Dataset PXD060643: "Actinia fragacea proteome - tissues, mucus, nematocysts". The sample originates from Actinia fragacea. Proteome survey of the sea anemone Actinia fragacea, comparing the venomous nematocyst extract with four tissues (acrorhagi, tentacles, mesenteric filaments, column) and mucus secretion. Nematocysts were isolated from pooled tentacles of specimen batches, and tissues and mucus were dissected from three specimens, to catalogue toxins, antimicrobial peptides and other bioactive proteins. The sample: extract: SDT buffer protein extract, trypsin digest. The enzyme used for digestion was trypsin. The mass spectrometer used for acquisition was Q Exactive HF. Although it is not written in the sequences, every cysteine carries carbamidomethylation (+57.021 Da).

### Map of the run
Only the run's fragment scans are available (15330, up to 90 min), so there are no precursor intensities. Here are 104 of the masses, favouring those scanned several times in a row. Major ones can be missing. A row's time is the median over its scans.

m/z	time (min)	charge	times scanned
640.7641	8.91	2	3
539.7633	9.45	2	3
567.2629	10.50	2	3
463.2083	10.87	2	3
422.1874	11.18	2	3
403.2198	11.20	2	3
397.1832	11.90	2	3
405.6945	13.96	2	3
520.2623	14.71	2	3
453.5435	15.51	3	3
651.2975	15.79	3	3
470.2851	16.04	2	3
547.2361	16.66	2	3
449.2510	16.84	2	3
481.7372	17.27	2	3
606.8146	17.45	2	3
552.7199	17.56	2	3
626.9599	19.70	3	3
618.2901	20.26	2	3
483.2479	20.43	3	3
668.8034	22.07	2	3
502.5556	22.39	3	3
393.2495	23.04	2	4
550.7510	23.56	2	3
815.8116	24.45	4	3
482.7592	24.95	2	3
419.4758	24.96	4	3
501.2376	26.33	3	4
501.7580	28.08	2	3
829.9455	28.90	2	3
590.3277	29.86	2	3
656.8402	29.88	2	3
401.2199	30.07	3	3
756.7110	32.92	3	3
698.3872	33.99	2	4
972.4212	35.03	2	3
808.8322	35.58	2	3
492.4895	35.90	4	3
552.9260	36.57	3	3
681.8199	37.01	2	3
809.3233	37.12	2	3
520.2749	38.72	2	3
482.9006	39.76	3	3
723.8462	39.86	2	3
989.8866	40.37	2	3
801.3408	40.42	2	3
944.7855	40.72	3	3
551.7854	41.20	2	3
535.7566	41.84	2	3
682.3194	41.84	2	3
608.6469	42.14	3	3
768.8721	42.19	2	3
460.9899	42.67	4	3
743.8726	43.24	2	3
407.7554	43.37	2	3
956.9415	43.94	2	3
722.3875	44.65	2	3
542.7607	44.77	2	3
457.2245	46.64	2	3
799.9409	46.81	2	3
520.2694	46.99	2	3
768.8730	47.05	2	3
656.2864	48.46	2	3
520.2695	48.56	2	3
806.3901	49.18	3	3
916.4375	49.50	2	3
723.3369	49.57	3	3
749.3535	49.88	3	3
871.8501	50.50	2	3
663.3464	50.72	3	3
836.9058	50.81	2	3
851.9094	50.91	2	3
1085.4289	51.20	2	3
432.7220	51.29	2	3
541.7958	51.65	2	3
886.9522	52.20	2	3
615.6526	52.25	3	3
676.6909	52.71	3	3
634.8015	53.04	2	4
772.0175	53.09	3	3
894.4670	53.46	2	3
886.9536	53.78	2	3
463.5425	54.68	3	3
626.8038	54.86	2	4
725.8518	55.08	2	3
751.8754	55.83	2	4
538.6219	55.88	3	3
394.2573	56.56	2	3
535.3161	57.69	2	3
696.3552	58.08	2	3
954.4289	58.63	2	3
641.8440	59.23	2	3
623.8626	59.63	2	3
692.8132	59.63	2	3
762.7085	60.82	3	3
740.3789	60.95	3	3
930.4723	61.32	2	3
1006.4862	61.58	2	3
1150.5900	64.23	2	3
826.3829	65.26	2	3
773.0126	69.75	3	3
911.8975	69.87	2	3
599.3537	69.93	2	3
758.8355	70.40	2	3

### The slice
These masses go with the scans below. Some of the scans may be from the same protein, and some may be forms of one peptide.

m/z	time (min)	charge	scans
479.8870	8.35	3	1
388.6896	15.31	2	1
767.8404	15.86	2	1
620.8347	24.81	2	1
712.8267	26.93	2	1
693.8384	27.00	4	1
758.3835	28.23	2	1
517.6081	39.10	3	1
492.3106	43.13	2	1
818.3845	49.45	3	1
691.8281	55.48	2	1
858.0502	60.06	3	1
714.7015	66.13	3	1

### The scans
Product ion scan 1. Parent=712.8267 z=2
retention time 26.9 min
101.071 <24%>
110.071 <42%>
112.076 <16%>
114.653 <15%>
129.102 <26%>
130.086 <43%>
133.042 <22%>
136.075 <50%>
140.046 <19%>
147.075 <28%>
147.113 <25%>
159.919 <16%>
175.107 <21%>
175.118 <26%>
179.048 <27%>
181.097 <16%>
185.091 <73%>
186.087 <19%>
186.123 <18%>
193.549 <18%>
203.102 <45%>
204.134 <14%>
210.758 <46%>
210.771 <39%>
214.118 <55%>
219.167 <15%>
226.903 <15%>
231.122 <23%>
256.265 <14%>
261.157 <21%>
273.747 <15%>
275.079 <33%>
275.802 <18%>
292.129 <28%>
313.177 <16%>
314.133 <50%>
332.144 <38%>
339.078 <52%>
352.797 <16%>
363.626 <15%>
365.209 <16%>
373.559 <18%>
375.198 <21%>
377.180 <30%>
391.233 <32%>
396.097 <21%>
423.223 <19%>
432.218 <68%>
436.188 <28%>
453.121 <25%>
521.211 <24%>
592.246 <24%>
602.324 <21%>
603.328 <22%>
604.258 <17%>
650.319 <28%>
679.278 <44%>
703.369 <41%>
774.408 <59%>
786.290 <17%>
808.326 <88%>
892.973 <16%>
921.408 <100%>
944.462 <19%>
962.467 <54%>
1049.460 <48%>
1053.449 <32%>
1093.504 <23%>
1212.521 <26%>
Putative IDs:
#1 TTEMGMATAVGNNK 99%
Protein: Uncharacterized protein LOC116291892 isoform X2 (LOC116291892, A0A6P8HJE1, Actinia tenebrosa)
Explained peaks: y1 = 147.113; y2 = 261.157; y3 = 375.198; y4 = 432.218; y6 = 602.324; y7 = 703.369; y8 = 774.408; y10 = 962.467; y11 = 1093.504; b2 = 203.102; b3 = 332.144; y1-H2O = 129.102; y1-NH3 = 130.086; y10-H2O = 944.462; b2-H2O = 185.091; b3-H2O = 314.133; a2 = 175.107

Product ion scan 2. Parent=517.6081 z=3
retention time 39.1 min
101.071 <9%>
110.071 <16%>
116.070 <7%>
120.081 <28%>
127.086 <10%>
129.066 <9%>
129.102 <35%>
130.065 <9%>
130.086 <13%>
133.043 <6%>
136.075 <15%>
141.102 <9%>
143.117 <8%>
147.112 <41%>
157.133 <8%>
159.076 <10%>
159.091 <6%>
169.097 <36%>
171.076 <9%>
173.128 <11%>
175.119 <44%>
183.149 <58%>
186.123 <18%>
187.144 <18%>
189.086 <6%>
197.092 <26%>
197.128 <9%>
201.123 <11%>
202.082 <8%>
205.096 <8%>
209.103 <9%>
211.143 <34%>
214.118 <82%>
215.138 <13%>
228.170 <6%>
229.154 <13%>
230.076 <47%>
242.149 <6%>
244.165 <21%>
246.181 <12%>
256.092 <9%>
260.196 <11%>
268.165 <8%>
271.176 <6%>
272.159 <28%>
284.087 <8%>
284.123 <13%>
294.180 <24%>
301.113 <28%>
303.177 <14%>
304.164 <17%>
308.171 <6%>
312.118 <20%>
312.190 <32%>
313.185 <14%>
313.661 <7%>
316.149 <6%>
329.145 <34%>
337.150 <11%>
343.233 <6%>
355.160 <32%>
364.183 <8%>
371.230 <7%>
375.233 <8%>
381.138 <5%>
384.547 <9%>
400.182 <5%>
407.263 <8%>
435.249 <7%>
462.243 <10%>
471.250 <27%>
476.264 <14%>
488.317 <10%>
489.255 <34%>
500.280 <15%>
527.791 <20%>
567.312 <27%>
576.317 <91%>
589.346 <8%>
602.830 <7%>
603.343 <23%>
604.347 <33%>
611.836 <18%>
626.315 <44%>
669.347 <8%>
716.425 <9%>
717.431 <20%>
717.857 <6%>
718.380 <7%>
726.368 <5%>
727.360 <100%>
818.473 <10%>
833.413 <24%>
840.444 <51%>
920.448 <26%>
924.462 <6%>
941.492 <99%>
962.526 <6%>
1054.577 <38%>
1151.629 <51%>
Putative IDs:
#1 VNDAPLTITHWQR 99%
Protein: Uncharacterized protein LOC116291892 isoform X2 (LOC116291892, A0A6P8HJE1, Actinia tenebrosa)
Explained peaks: y1 = 175.119; y2 = 303.177; y3 = 489.255; y4 = 626.315; y4^2 = 313.661; y5 = 727.360; y5^2 = 364.183; y6 = 840.444; y7 = 941.492; y7^2 = 471.250; y8 = 1054.577; y8^2 = 527.791; y9 = 1151.629; y9^2 = 576.317; y10^2 = 611.836; y11^2 = 669.347; y12^2 = 726.368; b2 = 214.118; b3 = 329.145; b4 = 400.182; y7-NH3 = 924.462; y7-H2O^2 = 462.243; y9-H2O^2 = 567.312; y10-H2O^2 = 602.830; y12-NH3^2 = 717.857; b2-NH3 = 197.092; b3-NH3 = 312.118; a2 = 186.123; int AP-CO = 141.102; int AP = 169.097; int PL-CO = 183.149; int LT-CO = 187.144; int LT-H2O = 197.128; int ND-CO = 202.082; int PL = 211.143; int LT = 215.138; int ND = 230.076; int DAP = 284.123; int PLT-H2O = 294.180; int NDA = 301.113; int PLT = 312.190; imm. Q = 101.071; imm. H = 110.071; imm. W = 159.091

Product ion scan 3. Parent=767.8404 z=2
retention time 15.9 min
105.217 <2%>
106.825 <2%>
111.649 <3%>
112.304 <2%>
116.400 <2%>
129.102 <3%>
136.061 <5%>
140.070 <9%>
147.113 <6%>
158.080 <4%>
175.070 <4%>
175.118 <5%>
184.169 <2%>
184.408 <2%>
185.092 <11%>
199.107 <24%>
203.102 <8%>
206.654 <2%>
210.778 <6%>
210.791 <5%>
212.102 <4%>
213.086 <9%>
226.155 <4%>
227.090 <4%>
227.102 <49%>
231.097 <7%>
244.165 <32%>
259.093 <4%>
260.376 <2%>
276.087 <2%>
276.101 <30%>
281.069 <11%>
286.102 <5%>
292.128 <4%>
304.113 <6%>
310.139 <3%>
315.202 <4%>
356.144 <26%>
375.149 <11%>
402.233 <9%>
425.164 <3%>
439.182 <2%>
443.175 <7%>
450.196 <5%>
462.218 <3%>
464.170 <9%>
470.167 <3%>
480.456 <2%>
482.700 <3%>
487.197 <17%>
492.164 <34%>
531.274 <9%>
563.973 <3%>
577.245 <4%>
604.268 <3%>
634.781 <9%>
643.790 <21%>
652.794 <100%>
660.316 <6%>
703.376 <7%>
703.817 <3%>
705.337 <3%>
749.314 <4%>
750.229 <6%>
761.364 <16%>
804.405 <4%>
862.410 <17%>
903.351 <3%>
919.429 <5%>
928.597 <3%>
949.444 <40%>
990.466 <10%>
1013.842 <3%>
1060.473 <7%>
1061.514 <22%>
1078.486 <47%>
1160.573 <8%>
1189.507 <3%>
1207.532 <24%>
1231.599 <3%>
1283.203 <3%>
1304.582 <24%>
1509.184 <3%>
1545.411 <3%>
Putative IDs:
#1 ETPEESTTEESAPK 99%
Protein: Translocon-associated protein subunit alpha (LOC116305411, A0A6P8IVP0, Actinia tenebrosa)
Explained peaks: y1 = 147.113; y2 = 244.165; y3 = 315.202; y4 = 402.233; y5 = 531.274; y6 = 660.316; y7 = 761.364; y8 = 862.410; y9 = 949.444; y10 = 1078.486; y11 = 1207.532; y11^2 = 604.268; y12 = 1304.582; y12^2 = 652.794; b2 = 231.097; y1-H2O = 129.102; y2-H2O = 226.155; y10-H2O = 1060.473; y11-H2O = 1189.507; y12-H2O^2 = 643.790; b2-H2O = 213.086; b3-H2O = 310.139; b4-H2O = 439.182; a2 = 203.102; int TP = 199.107; int PE = 227.102; int EE = 259.093; int PEE = 356.144; int PEES = 443.175

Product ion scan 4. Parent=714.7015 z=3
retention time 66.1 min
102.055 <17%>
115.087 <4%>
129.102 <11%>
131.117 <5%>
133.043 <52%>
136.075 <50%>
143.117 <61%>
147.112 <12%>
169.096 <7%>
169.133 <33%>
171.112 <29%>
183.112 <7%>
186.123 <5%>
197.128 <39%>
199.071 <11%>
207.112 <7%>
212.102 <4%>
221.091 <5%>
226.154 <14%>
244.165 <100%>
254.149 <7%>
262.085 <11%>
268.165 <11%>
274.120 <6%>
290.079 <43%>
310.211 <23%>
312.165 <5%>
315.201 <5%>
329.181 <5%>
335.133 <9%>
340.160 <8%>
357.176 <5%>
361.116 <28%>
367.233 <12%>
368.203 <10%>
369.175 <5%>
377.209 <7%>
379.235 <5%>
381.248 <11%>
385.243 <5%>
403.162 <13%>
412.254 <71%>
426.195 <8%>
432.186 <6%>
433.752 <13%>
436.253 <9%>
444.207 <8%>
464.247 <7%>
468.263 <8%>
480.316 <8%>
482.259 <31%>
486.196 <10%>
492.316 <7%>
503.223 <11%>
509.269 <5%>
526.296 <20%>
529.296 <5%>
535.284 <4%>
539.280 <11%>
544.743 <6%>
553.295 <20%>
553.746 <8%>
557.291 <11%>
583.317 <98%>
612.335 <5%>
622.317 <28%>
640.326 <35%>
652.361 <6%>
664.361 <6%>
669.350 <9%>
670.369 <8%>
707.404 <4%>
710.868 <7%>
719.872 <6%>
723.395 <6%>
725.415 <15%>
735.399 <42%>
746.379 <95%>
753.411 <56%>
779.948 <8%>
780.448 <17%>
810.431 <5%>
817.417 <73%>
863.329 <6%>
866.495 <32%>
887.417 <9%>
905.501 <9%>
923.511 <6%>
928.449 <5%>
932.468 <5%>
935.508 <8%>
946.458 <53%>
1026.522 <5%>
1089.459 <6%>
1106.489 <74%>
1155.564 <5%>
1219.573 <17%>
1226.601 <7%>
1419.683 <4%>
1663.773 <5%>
Putative IDs:
#1 AVPVLGDASLLCEAYGNPAPK 99%
Protein: Fibronectin type III domain-containing protein-like (LOC116286544, A0A6P8GZP3, Actinia tenebrosa)
Explained peaks: y1 = 147.112; y2 = 244.165; y3 = 315.201; y4 = 412.254; y5 = 526.296; y6 = 583.317; y7 = 746.379; y8 = 817.417; y9 = 946.458; y10 = 1106.489; y10^2 = 553.746; y11 = 1219.573; y13 = 1419.683; b2 = 171.112; b3 = 268.165; b4 = 367.233; b5 = 480.316; b7 = 652.361; b8 = 723.395; b9 = 810.431; b10 = 923.511; y1-H2O = 129.102; y2-H2O = 226.154; y5-NH3 = 509.269; y9-H2O = 928.449; y10-NH3 = 1089.459; y10-H2O^2 = 544.743; b10-H2O = 905.501; a2 = 143.117; int PA = 169.096; int VP-CO = 169.133; int VP = 197.128; int NP = 212.102; int YG = 221.091; int CE-CO = 262.085; int LC = 274.120; int CE = 290.079; int PVL = 310.211; int YGN = 335.133; int GNPA = 340.160; int LGDA = 357.176; int CEA = 361.116; int ASLL = 385.243; int LCE = 403.162; int YGNP = 432.186; int PVLGD = 482.259; int PVLGDA = 553.295; imm. E = 102.055; imm. C(cam) = 133.043; imm. Y = 136.075

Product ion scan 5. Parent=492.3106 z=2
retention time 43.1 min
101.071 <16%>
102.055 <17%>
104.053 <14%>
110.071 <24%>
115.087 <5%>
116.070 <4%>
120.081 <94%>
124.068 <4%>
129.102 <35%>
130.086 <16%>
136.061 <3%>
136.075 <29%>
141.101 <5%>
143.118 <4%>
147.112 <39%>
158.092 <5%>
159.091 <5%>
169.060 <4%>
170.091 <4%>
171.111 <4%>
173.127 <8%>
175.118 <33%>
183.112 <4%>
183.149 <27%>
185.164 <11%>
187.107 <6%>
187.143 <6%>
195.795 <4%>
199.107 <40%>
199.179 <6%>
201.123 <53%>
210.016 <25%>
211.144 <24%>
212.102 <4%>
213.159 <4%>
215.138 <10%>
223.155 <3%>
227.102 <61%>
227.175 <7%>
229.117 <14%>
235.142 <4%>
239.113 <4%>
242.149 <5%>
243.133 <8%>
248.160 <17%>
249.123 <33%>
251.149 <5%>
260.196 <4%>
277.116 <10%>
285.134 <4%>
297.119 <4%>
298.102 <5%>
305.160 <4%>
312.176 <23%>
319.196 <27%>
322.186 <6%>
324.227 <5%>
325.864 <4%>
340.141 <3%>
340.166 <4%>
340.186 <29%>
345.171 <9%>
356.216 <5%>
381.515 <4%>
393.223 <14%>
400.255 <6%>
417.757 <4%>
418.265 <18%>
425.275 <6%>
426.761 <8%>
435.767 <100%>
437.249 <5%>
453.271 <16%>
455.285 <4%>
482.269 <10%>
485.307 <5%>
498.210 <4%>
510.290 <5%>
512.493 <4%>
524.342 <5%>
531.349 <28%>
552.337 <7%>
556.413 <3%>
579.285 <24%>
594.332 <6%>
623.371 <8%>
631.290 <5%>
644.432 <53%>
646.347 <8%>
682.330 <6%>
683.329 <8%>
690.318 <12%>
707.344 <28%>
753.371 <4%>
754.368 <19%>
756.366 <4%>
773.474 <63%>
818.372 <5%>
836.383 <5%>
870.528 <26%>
Putative IDs:
#1 LPEIIVATK 99%
Protein: D-lactate dehydrogenase (cytochrome) (LOC116286728, A0A6P8GY31, Actinia tenebrosa)
Explained peaks: y1 = 147.112; y2 = 248.160; y3 = 319.196; y4 = 418.265; y5 = 531.349; y6 = 644.432; y7 = 773.474; y8 = 870.528; y8^2 = 435.767; b2 = 211.144; b3 = 340.186; b4 = 453.271; y1-H2O = 129.102; y1-NH3 = 130.086; y4-H2O = 400.255; y4-NH3^2 = 201.123; y8-H2O^2 = 426.761; a2 = 183.149; a4 = 425.275; int EII = 356.216; int EIIV = 455.285; int PEIIV = 552.337; int PEIIVA = 623.371; imm. E = 102.055

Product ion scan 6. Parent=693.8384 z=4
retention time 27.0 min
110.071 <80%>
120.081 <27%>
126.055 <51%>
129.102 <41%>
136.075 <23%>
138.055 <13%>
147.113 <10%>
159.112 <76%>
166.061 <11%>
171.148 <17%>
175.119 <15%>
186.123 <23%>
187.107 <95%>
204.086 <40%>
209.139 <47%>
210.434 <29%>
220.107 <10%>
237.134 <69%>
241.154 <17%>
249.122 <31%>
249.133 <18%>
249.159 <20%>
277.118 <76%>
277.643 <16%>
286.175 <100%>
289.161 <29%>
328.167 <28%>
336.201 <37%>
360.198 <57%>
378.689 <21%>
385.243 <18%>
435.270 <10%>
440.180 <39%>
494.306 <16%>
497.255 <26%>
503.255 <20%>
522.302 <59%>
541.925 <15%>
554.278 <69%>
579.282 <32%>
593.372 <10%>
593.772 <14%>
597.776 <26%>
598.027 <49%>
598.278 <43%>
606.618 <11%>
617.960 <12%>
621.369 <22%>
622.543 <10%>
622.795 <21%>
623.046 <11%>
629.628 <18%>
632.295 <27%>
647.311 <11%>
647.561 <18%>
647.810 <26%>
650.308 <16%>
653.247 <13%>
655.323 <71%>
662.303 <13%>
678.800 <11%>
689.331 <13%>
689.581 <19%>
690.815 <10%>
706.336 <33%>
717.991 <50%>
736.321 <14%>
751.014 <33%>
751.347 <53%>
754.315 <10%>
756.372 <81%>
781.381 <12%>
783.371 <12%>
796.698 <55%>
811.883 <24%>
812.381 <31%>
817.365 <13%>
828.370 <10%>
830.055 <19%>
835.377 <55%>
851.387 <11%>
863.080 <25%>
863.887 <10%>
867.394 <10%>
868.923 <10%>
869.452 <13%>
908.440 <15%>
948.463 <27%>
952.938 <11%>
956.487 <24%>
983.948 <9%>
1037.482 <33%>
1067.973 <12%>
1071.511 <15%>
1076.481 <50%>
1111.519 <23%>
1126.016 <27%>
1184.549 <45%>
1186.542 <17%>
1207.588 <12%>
Putative IDs:
#1 SVVVHVGEDDLGKGGHDDSLTTGHAGGR 99%
Protein: Superoxide dismutase [Cu-Zn] (LOC116305326, A0A6P8IYQ1, Actinia tenebrosa)
Explained peaks: y1 = 175.119; y3 = 289.161; y4 = 360.198; y5 = 497.255; y5^2 = 249.133; y6 = 554.278; y6^2 = 277.643; y7 = 655.323; y7^2 = 328.167; y8 = 756.372; y8^2 = 378.689; y9 = 869.452; y10 = 956.487; y11 = 1071.511; y12 = 1186.542; y12^2 = 593.772; y13^2 = 662.303; y14^2 = 690.815; y16^2 = 783.371; y17^2 = 811.883; y18^3 = 579.282; y22^2 = 1076.481; y22^3 = 717.991; y23^2 = 1126.016; y23^3 = 751.014; y24^3 = 796.698; y25^4 = 622.543; y26^4 = 647.311; b2 = 187.107; b3 = 286.175; b4 = 385.243; b5 = 522.302; b6 = 621.369; b10 = 1037.482; b12 = 1207.588; y22-NH3^2 = 1067.973; a2 = 159.112; a5 = 494.306; a6 = 593.372; parent-H2O^4 = 689.331; parent-NH3^4 = 689.581; int GK = 186.123; int VH-CO = 209.139; int VH = 237.134; int VVH = 336.201; int VVVH = 435.270; imm. H = 110.071; y25^4 isotope = 622.795; y25^4 2nd isotope = 623.046; y26^4 isotope = 647.561; y26^4 2nd isotope = 647.810; y23^3 isotope = 751.347; y17^2 isotope = 812.381

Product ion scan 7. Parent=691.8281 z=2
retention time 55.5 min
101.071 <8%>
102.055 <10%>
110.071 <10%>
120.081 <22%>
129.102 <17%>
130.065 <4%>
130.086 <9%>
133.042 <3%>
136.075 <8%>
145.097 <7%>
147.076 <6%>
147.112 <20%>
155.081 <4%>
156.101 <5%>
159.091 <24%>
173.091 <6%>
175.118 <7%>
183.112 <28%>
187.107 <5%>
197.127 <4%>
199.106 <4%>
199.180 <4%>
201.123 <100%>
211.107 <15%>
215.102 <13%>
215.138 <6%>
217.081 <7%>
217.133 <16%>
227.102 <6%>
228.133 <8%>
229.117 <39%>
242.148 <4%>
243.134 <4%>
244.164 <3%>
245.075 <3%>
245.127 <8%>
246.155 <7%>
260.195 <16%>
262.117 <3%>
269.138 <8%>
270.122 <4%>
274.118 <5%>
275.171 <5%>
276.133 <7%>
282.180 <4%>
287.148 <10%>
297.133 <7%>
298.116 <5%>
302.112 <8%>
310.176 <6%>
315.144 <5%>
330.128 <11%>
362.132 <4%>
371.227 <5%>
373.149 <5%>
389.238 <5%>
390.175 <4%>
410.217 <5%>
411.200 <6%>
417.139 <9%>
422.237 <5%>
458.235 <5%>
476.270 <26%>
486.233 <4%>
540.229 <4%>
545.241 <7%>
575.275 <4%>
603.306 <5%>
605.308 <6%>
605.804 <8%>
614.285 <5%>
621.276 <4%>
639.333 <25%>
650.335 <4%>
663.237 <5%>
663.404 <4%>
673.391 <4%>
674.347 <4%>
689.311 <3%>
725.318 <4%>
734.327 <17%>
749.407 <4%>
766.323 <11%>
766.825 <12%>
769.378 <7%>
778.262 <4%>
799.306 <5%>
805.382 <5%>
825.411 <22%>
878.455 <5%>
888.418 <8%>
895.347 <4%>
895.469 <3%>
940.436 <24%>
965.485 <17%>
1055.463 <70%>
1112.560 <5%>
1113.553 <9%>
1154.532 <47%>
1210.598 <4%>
Putative IDs:
#1 EVVDDWYSEIK 99%
Protein: Uncharacterized protein LOC116291892 isoform X2 (LOC116291892, A0A6P8HJE1, Actinia tenebrosa)
Explained peaks: y1 = 147.112; y2 = 260.195; y3 = 389.238; y4 = 476.270; y5 = 639.333; y6 = 825.411; y7 = 940.436; y8 = 1055.463; y9 = 1154.532; b2 = 229.117; y1-H2O = 129.102; y1-NH3 = 130.086; y3-H2O = 371.227; b2-H2O = 211.107; b3-H2O = 310.176; b5-H2O = 540.229; a1 = 102.055; a2 = 201.123; int VD-CO = 187.107; int VD = 215.102; int EI-CO = 215.138; int SE = 217.081; int EI = 243.134; int DW-CO = 274.118; int DW = 302.112; int VDD = 330.128; int DDW = 417.139; imm. Y = 136.075; imm. W = 159.091

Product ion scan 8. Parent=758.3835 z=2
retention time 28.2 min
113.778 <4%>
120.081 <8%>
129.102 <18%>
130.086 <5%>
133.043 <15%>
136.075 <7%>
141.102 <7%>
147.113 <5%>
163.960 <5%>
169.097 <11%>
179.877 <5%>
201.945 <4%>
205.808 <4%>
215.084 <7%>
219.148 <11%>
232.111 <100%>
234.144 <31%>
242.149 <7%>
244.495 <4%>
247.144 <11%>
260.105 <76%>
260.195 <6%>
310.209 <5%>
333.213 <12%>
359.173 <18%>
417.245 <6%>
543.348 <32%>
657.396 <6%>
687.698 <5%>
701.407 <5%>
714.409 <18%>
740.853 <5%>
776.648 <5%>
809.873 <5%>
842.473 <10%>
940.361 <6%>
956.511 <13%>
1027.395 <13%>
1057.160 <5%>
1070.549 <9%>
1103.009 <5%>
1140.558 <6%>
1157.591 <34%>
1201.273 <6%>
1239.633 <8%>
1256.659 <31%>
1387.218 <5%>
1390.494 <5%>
Putative IDs:
#1 CVVSNNQGNPLVSK 99%
Protein: Fibronectin type III domain-containing protein-like (LOC116286544, A0A6P8GZP3, Actinia tenebrosa)
Explained peaks: y1 = 147.113; y2 = 234.144; y3 = 333.213; y5 = 543.348; y6 = 657.396; y7 = 714.409; y8 = 842.473; y9 = 956.511; y10 = 1070.549; y11 = 1157.591; y12 = 1256.659; b2 = 260.105; b3 = 359.173; y1-H2O = 129.102; y1-NH3 = 130.086; y11-NH3 = 1140.558; y12-NH3 = 1239.633; a1 = 133.043; a2 = 232.111; int PLV = 310.209

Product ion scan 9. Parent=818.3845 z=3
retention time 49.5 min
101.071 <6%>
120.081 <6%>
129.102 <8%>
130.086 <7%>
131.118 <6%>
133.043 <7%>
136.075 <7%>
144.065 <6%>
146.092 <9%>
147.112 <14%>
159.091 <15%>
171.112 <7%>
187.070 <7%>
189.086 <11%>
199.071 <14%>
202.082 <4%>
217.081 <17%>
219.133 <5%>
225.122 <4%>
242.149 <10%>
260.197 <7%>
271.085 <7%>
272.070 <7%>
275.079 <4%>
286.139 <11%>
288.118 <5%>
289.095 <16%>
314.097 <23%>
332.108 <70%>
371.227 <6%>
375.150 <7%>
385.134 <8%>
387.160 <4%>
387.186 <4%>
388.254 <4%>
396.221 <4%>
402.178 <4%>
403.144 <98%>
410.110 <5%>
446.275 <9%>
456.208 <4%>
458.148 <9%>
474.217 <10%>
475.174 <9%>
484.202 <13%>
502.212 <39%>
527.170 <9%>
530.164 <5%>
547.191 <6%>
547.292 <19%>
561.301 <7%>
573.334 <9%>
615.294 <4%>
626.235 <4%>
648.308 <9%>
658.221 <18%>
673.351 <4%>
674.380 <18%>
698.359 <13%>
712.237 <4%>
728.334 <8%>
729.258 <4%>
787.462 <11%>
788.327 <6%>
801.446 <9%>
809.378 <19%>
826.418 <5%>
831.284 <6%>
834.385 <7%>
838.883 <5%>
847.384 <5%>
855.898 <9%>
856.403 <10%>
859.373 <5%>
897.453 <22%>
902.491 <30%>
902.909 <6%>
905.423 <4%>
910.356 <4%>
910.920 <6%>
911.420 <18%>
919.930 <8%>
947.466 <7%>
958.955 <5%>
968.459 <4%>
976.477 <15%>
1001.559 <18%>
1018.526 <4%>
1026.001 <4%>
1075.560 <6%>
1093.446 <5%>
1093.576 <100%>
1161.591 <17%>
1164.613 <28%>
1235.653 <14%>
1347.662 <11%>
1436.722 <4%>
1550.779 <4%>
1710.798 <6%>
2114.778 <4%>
Putative IDs:
#1 DTDAVLQCNSNAAPVAQHDWLK 90%
Protein: Fibronectin type III domain-containing protein-like (LOC116286544, A0A6P8GZP3, Actinia tenebrosa)
Explained peaks: y1 = 147.112; y2 = 260.197; y3 = 446.275; y4 = 561.301; y5 = 698.359; y6 = 826.418; y7 = 897.453; y9 = 1093.576; y9^2 = 547.292; y10 = 1164.613; y11 = 1235.653; y13 = 1436.722; y15 = 1710.798; y15^2 = 855.898; y16^2 = 919.930; y17^2 = 976.477; y18^2 = 1026.001; b2 = 217.081; b3 = 332.108; b4 = 403.144; b5 = 502.212; b6 = 615.294; y1-H2O = 129.102; y1-NH3 = 130.086; y9-H2O = 1075.560; y15-NH3^2 = 847.384; y16-H2O^2 = 910.920; y16-NH3^2 = 911.420; b2-H2O = 199.071; b3-H2O = 314.097; b4-H2O = 385.134; b5-H2O = 484.202; a2 = 189.086; a4 = 375.150; a5 = 474.217; int AV = 171.112; int DA = 187.070; int NS = 202.082; int LQ = 242.149; int CN = 275.079; int DAV = 286.139; int TDA = 288.118; int QC = 289.095; int NSNA = 387.160; int TDAV = 387.186; int PVAQ = 396.221; int LQC = 402.178; int PVAQHD = 648.308; imm. Q = 101.071; imm. C(cam) = 133.043; imm. W = 159.091; y15^2 isotope = 856.403

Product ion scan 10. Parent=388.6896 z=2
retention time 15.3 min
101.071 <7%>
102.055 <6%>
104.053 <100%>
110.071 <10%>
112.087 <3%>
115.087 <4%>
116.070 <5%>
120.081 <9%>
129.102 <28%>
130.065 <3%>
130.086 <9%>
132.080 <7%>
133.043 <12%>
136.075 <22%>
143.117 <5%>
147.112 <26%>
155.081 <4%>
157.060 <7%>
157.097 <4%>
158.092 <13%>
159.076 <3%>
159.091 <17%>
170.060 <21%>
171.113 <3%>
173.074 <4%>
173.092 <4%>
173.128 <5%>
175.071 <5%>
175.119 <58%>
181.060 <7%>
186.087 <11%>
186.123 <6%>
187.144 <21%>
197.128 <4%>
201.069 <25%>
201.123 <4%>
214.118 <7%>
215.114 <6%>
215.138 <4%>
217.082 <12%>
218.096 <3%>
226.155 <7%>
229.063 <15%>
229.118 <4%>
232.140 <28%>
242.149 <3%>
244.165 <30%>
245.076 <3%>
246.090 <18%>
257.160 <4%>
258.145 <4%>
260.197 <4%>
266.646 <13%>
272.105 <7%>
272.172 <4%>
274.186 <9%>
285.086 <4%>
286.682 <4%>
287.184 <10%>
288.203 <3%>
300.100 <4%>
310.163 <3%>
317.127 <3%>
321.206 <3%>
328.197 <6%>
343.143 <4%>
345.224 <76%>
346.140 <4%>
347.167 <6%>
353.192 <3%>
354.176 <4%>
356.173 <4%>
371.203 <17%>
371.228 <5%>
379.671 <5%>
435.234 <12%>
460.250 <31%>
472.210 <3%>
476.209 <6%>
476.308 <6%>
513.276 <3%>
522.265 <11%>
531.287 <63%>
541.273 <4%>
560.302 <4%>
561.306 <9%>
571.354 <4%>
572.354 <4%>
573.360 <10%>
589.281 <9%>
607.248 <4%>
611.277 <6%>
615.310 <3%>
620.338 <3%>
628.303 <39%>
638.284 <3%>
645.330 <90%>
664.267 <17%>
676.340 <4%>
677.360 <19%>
Putative IDs:
#1 MNADLGR 99%
Protein: Uncharacterized protein LOC116291892 isoform X2 (LOC116291892, A0A6P8HJE1, Actinia tenebrosa)
Explained peaks: y1 = 175.119; y2 = 232.140; y3 = 345.224; y4 = 460.250; y5 = 531.287; y6 = 645.330; b2 = 246.090; b3 = 317.127; y1-NH3 = 158.092; y2-NH3 = 215.114; y3-NH3 = 328.197; y5-H2O = 513.276; y6-NH3 = 628.303; b2-NH3 = 229.063; b3-NH3 = 300.100; a2 = 218.096; int LG-CO = 143.117; int LG = 171.113; int NA = 186.087; int DL-CO = 201.123; int DL = 229.118; imm. M = 104.053; imm. R-NH3 = 112.087

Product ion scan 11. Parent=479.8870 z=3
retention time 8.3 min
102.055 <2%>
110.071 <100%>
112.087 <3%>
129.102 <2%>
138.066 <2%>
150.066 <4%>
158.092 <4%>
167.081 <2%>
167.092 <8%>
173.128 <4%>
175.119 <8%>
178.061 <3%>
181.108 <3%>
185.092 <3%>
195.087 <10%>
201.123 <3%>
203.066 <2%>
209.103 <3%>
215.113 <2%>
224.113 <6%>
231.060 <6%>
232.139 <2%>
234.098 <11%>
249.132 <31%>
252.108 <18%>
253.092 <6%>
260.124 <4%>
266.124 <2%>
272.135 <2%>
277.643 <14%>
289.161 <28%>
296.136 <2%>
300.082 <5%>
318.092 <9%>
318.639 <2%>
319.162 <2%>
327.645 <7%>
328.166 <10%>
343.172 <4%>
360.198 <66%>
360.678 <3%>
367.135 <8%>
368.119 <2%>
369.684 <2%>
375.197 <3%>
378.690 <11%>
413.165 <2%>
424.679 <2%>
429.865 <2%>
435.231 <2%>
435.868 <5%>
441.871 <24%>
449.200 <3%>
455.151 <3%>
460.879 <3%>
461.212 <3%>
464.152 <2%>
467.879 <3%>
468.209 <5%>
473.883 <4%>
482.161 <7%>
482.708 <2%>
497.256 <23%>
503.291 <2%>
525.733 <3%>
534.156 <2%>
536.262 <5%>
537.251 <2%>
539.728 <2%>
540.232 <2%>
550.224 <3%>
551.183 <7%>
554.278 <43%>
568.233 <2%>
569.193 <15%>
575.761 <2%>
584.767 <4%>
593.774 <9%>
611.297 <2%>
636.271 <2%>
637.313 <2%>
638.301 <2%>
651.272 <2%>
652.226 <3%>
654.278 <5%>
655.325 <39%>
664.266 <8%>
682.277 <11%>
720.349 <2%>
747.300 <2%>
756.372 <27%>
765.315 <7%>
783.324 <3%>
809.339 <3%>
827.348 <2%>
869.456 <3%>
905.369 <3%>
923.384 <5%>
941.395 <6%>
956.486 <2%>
Against scan 6, this peptide measures about 1334.69 Da lighter. Recurring here: scan 6's y6^2, y7, y7^2, y8, y8^2, y9, y10 and y12^2.
Putative IDs:
#1 GGHDDSLTTGHAGGR 99%
Protein: Superoxide dismutase [Cu-Zn] (LOC116305326, A0A6P8IYQ1, Actinia tenebrosa)
Explained peaks: y1 = 175.119; y2 = 232.139; y3 = 289.161; y4 = 360.198; y5 = 497.256; y5^2 = 249.132; y6 = 554.278; y6^2 = 277.643; y7 = 655.325; y7^2 = 328.166; y8 = 756.372; y8^2 = 378.690; y9 = 869.456; y9^2 = 435.231; y10 = 956.486; y11^2 = 536.262; y12^2 = 593.774; y13^3 = 441.871; y14^3 = 460.879; b3 = 252.108; b4 = 367.135; b5 = 482.161; b6 = 569.193; b7 = 682.277; b8 = 783.324; b10 = 941.395; b11^2 = 539.728; y1-NH3 = 158.092; y2-NH3 = 215.113; y3-NH3 = 272.135; y4-NH3 = 343.172; y6-NH3 = 537.251; y7-H2O = 637.313; y7-NH3 = 638.301; y7-H2O^2 = 319.162; y8-H2O^2 = 369.684; y12-H2O^2 = 584.767; b3-H2O = 234.098; b5-H2O = 464.152; b6-H2O = 551.183; b7-H2O = 664.266; b8-H2O = 765.315; b10-H2O = 923.384; a3 = 224.113; a7 = 654.278; parent-H2O^3 = 473.883; int GH-CO = 167.092; int SL-CO = 173.128; int HA-CO = 181.108; int GH = 195.087; int SL = 201.123; int DS = 203.066; int HA = 209.103; int DD = 231.060; int HD = 253.092; int TTG = 260.124; int GHA = 266.124; int TGH = 296.136; int DDS-H2O = 300.082; int DDS = 318.092; int HDD = 368.119; int HDDS = 455.151; imm. H = 110.071; imm. R-NH3 = 112.087; y14^3 isotope = 461.212; b11^2 isotope = 540.232

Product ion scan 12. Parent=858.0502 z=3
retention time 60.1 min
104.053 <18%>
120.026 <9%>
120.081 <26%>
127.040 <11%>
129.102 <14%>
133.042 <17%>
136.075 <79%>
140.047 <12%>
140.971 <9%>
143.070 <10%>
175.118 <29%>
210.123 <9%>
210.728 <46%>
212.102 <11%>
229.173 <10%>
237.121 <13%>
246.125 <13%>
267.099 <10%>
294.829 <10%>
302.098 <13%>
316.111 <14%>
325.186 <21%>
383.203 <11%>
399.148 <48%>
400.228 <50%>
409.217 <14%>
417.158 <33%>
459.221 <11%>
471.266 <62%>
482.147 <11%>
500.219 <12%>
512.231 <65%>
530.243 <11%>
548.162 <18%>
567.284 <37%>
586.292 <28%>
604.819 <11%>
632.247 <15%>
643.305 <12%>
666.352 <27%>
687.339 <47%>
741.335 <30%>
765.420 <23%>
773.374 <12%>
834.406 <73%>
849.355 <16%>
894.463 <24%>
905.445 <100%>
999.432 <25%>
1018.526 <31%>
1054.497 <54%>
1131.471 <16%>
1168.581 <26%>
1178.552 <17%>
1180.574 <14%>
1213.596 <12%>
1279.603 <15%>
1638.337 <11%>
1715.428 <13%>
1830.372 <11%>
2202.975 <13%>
Putative IDs:
#1 IEDANVNDGAMYTCIAFTDAPQR 99%
Protein: Fibronectin type III domain-containing protein-like (LOC116286544, A0A6P8GZP3, Actinia tenebrosa)
Explained peaks: y1 = 175.118; y3 = 400.228; y4 = 471.266; y5 = 586.292; y6 = 687.339; y7 = 834.406; y8 = 905.445; y9 = 1018.526; y10 = 1178.552; y11 = 1279.603; b10 = 999.432; y3-NH3 = 383.203; int EDA = 316.111; imm. M = 104.053; imm. F = 120.081; imm. C(cam) = 133.042; imm. Y = 136.075

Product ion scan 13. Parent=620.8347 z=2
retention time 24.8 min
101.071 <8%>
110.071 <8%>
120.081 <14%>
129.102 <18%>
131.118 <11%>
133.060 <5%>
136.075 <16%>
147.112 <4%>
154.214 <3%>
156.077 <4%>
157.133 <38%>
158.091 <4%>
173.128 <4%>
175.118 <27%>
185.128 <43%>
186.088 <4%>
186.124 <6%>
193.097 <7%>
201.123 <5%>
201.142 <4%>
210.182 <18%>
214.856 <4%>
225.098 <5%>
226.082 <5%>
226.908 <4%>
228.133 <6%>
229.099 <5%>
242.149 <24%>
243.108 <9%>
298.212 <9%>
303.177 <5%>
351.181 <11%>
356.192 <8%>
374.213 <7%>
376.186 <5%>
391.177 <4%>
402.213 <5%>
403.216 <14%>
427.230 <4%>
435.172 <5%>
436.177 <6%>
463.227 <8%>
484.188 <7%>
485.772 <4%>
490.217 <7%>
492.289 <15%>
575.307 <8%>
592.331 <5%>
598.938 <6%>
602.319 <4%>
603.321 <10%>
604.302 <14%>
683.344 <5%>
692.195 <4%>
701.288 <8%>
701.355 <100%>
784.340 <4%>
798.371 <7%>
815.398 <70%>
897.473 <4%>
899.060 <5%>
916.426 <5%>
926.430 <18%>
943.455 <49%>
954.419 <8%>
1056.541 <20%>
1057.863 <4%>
Putative IDs:
#1 AIIQNPTEAQR 99%
Protein: Proliferation-associated protein 2G4-like (LOC116288113, A0A6P8HDR9, Actinia tenebrosa)
Explained peaks: y1 = 175.118; y2 = 303.177; y3 = 374.213; y5 = 604.302; y6 = 701.355; y6^2 = 351.181; y7 = 815.398; y8 = 943.455; y9 = 1056.541; b2 = 185.128; b3 = 298.212; y1-NH3 = 158.091; y6-H2O = 683.344; y7-NH3 = 798.371; y8-NH3 = 926.430; y8-H2O^2 = 463.227; a2 = 157.133; int IQ = 242.149; int QN = 243.108; int IQN = 356.192; imm. Q = 101.071

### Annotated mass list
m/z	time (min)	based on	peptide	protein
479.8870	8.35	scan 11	GGHDDSLTTGHAGGR	Superoxide dismutase [Cu-Zn] (A0A6P8IYQ1)
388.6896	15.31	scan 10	MNADLGR	Uncharacterized protein LOC116291892 isoform X2 (A0A6P8HJE1)
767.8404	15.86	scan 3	ETPEESTTEESAPK	Translocon-associated protein subunit alpha (A0A6P8IVP0)
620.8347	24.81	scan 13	AIIQNPTEAQR	Proliferation-associated protein 2G4-like (A0A6P8HDR9)
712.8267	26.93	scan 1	TTEMGMATAVGNNK	Uncharacterized protein LOC116291892 isoform X2 (A0A6P8HJE1)
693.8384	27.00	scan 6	SVVVHVGEDDLGKGGHDDSLTTGHAGGR	Superoxide dismutase [Cu-Zn] (A0A6P8IYQ1)
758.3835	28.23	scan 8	CVVSNNQGNPLVSK	Fibronectin type III domain-containing protein-like (A0A6P8GZP3)
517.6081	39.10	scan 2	VNDAPLTITHWQR	Uncharacterized protein LOC116291892 isoform X2 (A0A6P8HJE1)
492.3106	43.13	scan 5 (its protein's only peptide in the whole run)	LPEIIVATK	D-lactate dehydrogenase (cytochrome) (A0A6P8GY31) (rests on one peptide)
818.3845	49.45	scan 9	DTDAVLQCNSNAAPVAQHDWLK	Fibronectin type III domain-containing protein-like (A0A6P8GZP3)
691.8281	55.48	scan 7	EVVDDWYSEIK	Uncharacterized protein LOC116291892 isoform X2 (A0A6P8HJE1)
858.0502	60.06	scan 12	IEDANVNDGAMYTCIAFTDAPQR	Fibronectin type III domain-containing protein-like (A0A6P8GZP3)
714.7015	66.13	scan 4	AVPVLGDASLLCEAYGNPAPK	Fibronectin type III domain-containing protein-like (A0A6P8GZP3)

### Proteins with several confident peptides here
- Scans 1, 2, 7 and 10: 4 peptides of Uncharacterized protein LOC116291892 isoform X2 (LOC116291892, A0A6P8HJE1, Actinia tenebrosa). These scans cover residues 229-235, 272-282, 308-321 and 470-482 of its 925 residues.
- Scans 4, 8, 9 and 12: 4 peptides of Fibronectin type III domain-containing protein-like (LOC116286544, A0A6P8GZP3, Actinia tenebrosa). These scans cover residues 325-338, 359-379, 456-477 and 594-616 of its 1283 residues.
- Scans 6 and 11: 2 peptides of Superoxide dismutase [Cu-Zn] (LOC116305326, A0A6P8IYQ1, Actinia tenebrosa). These scans cover residues 115-142 of its 153 residues.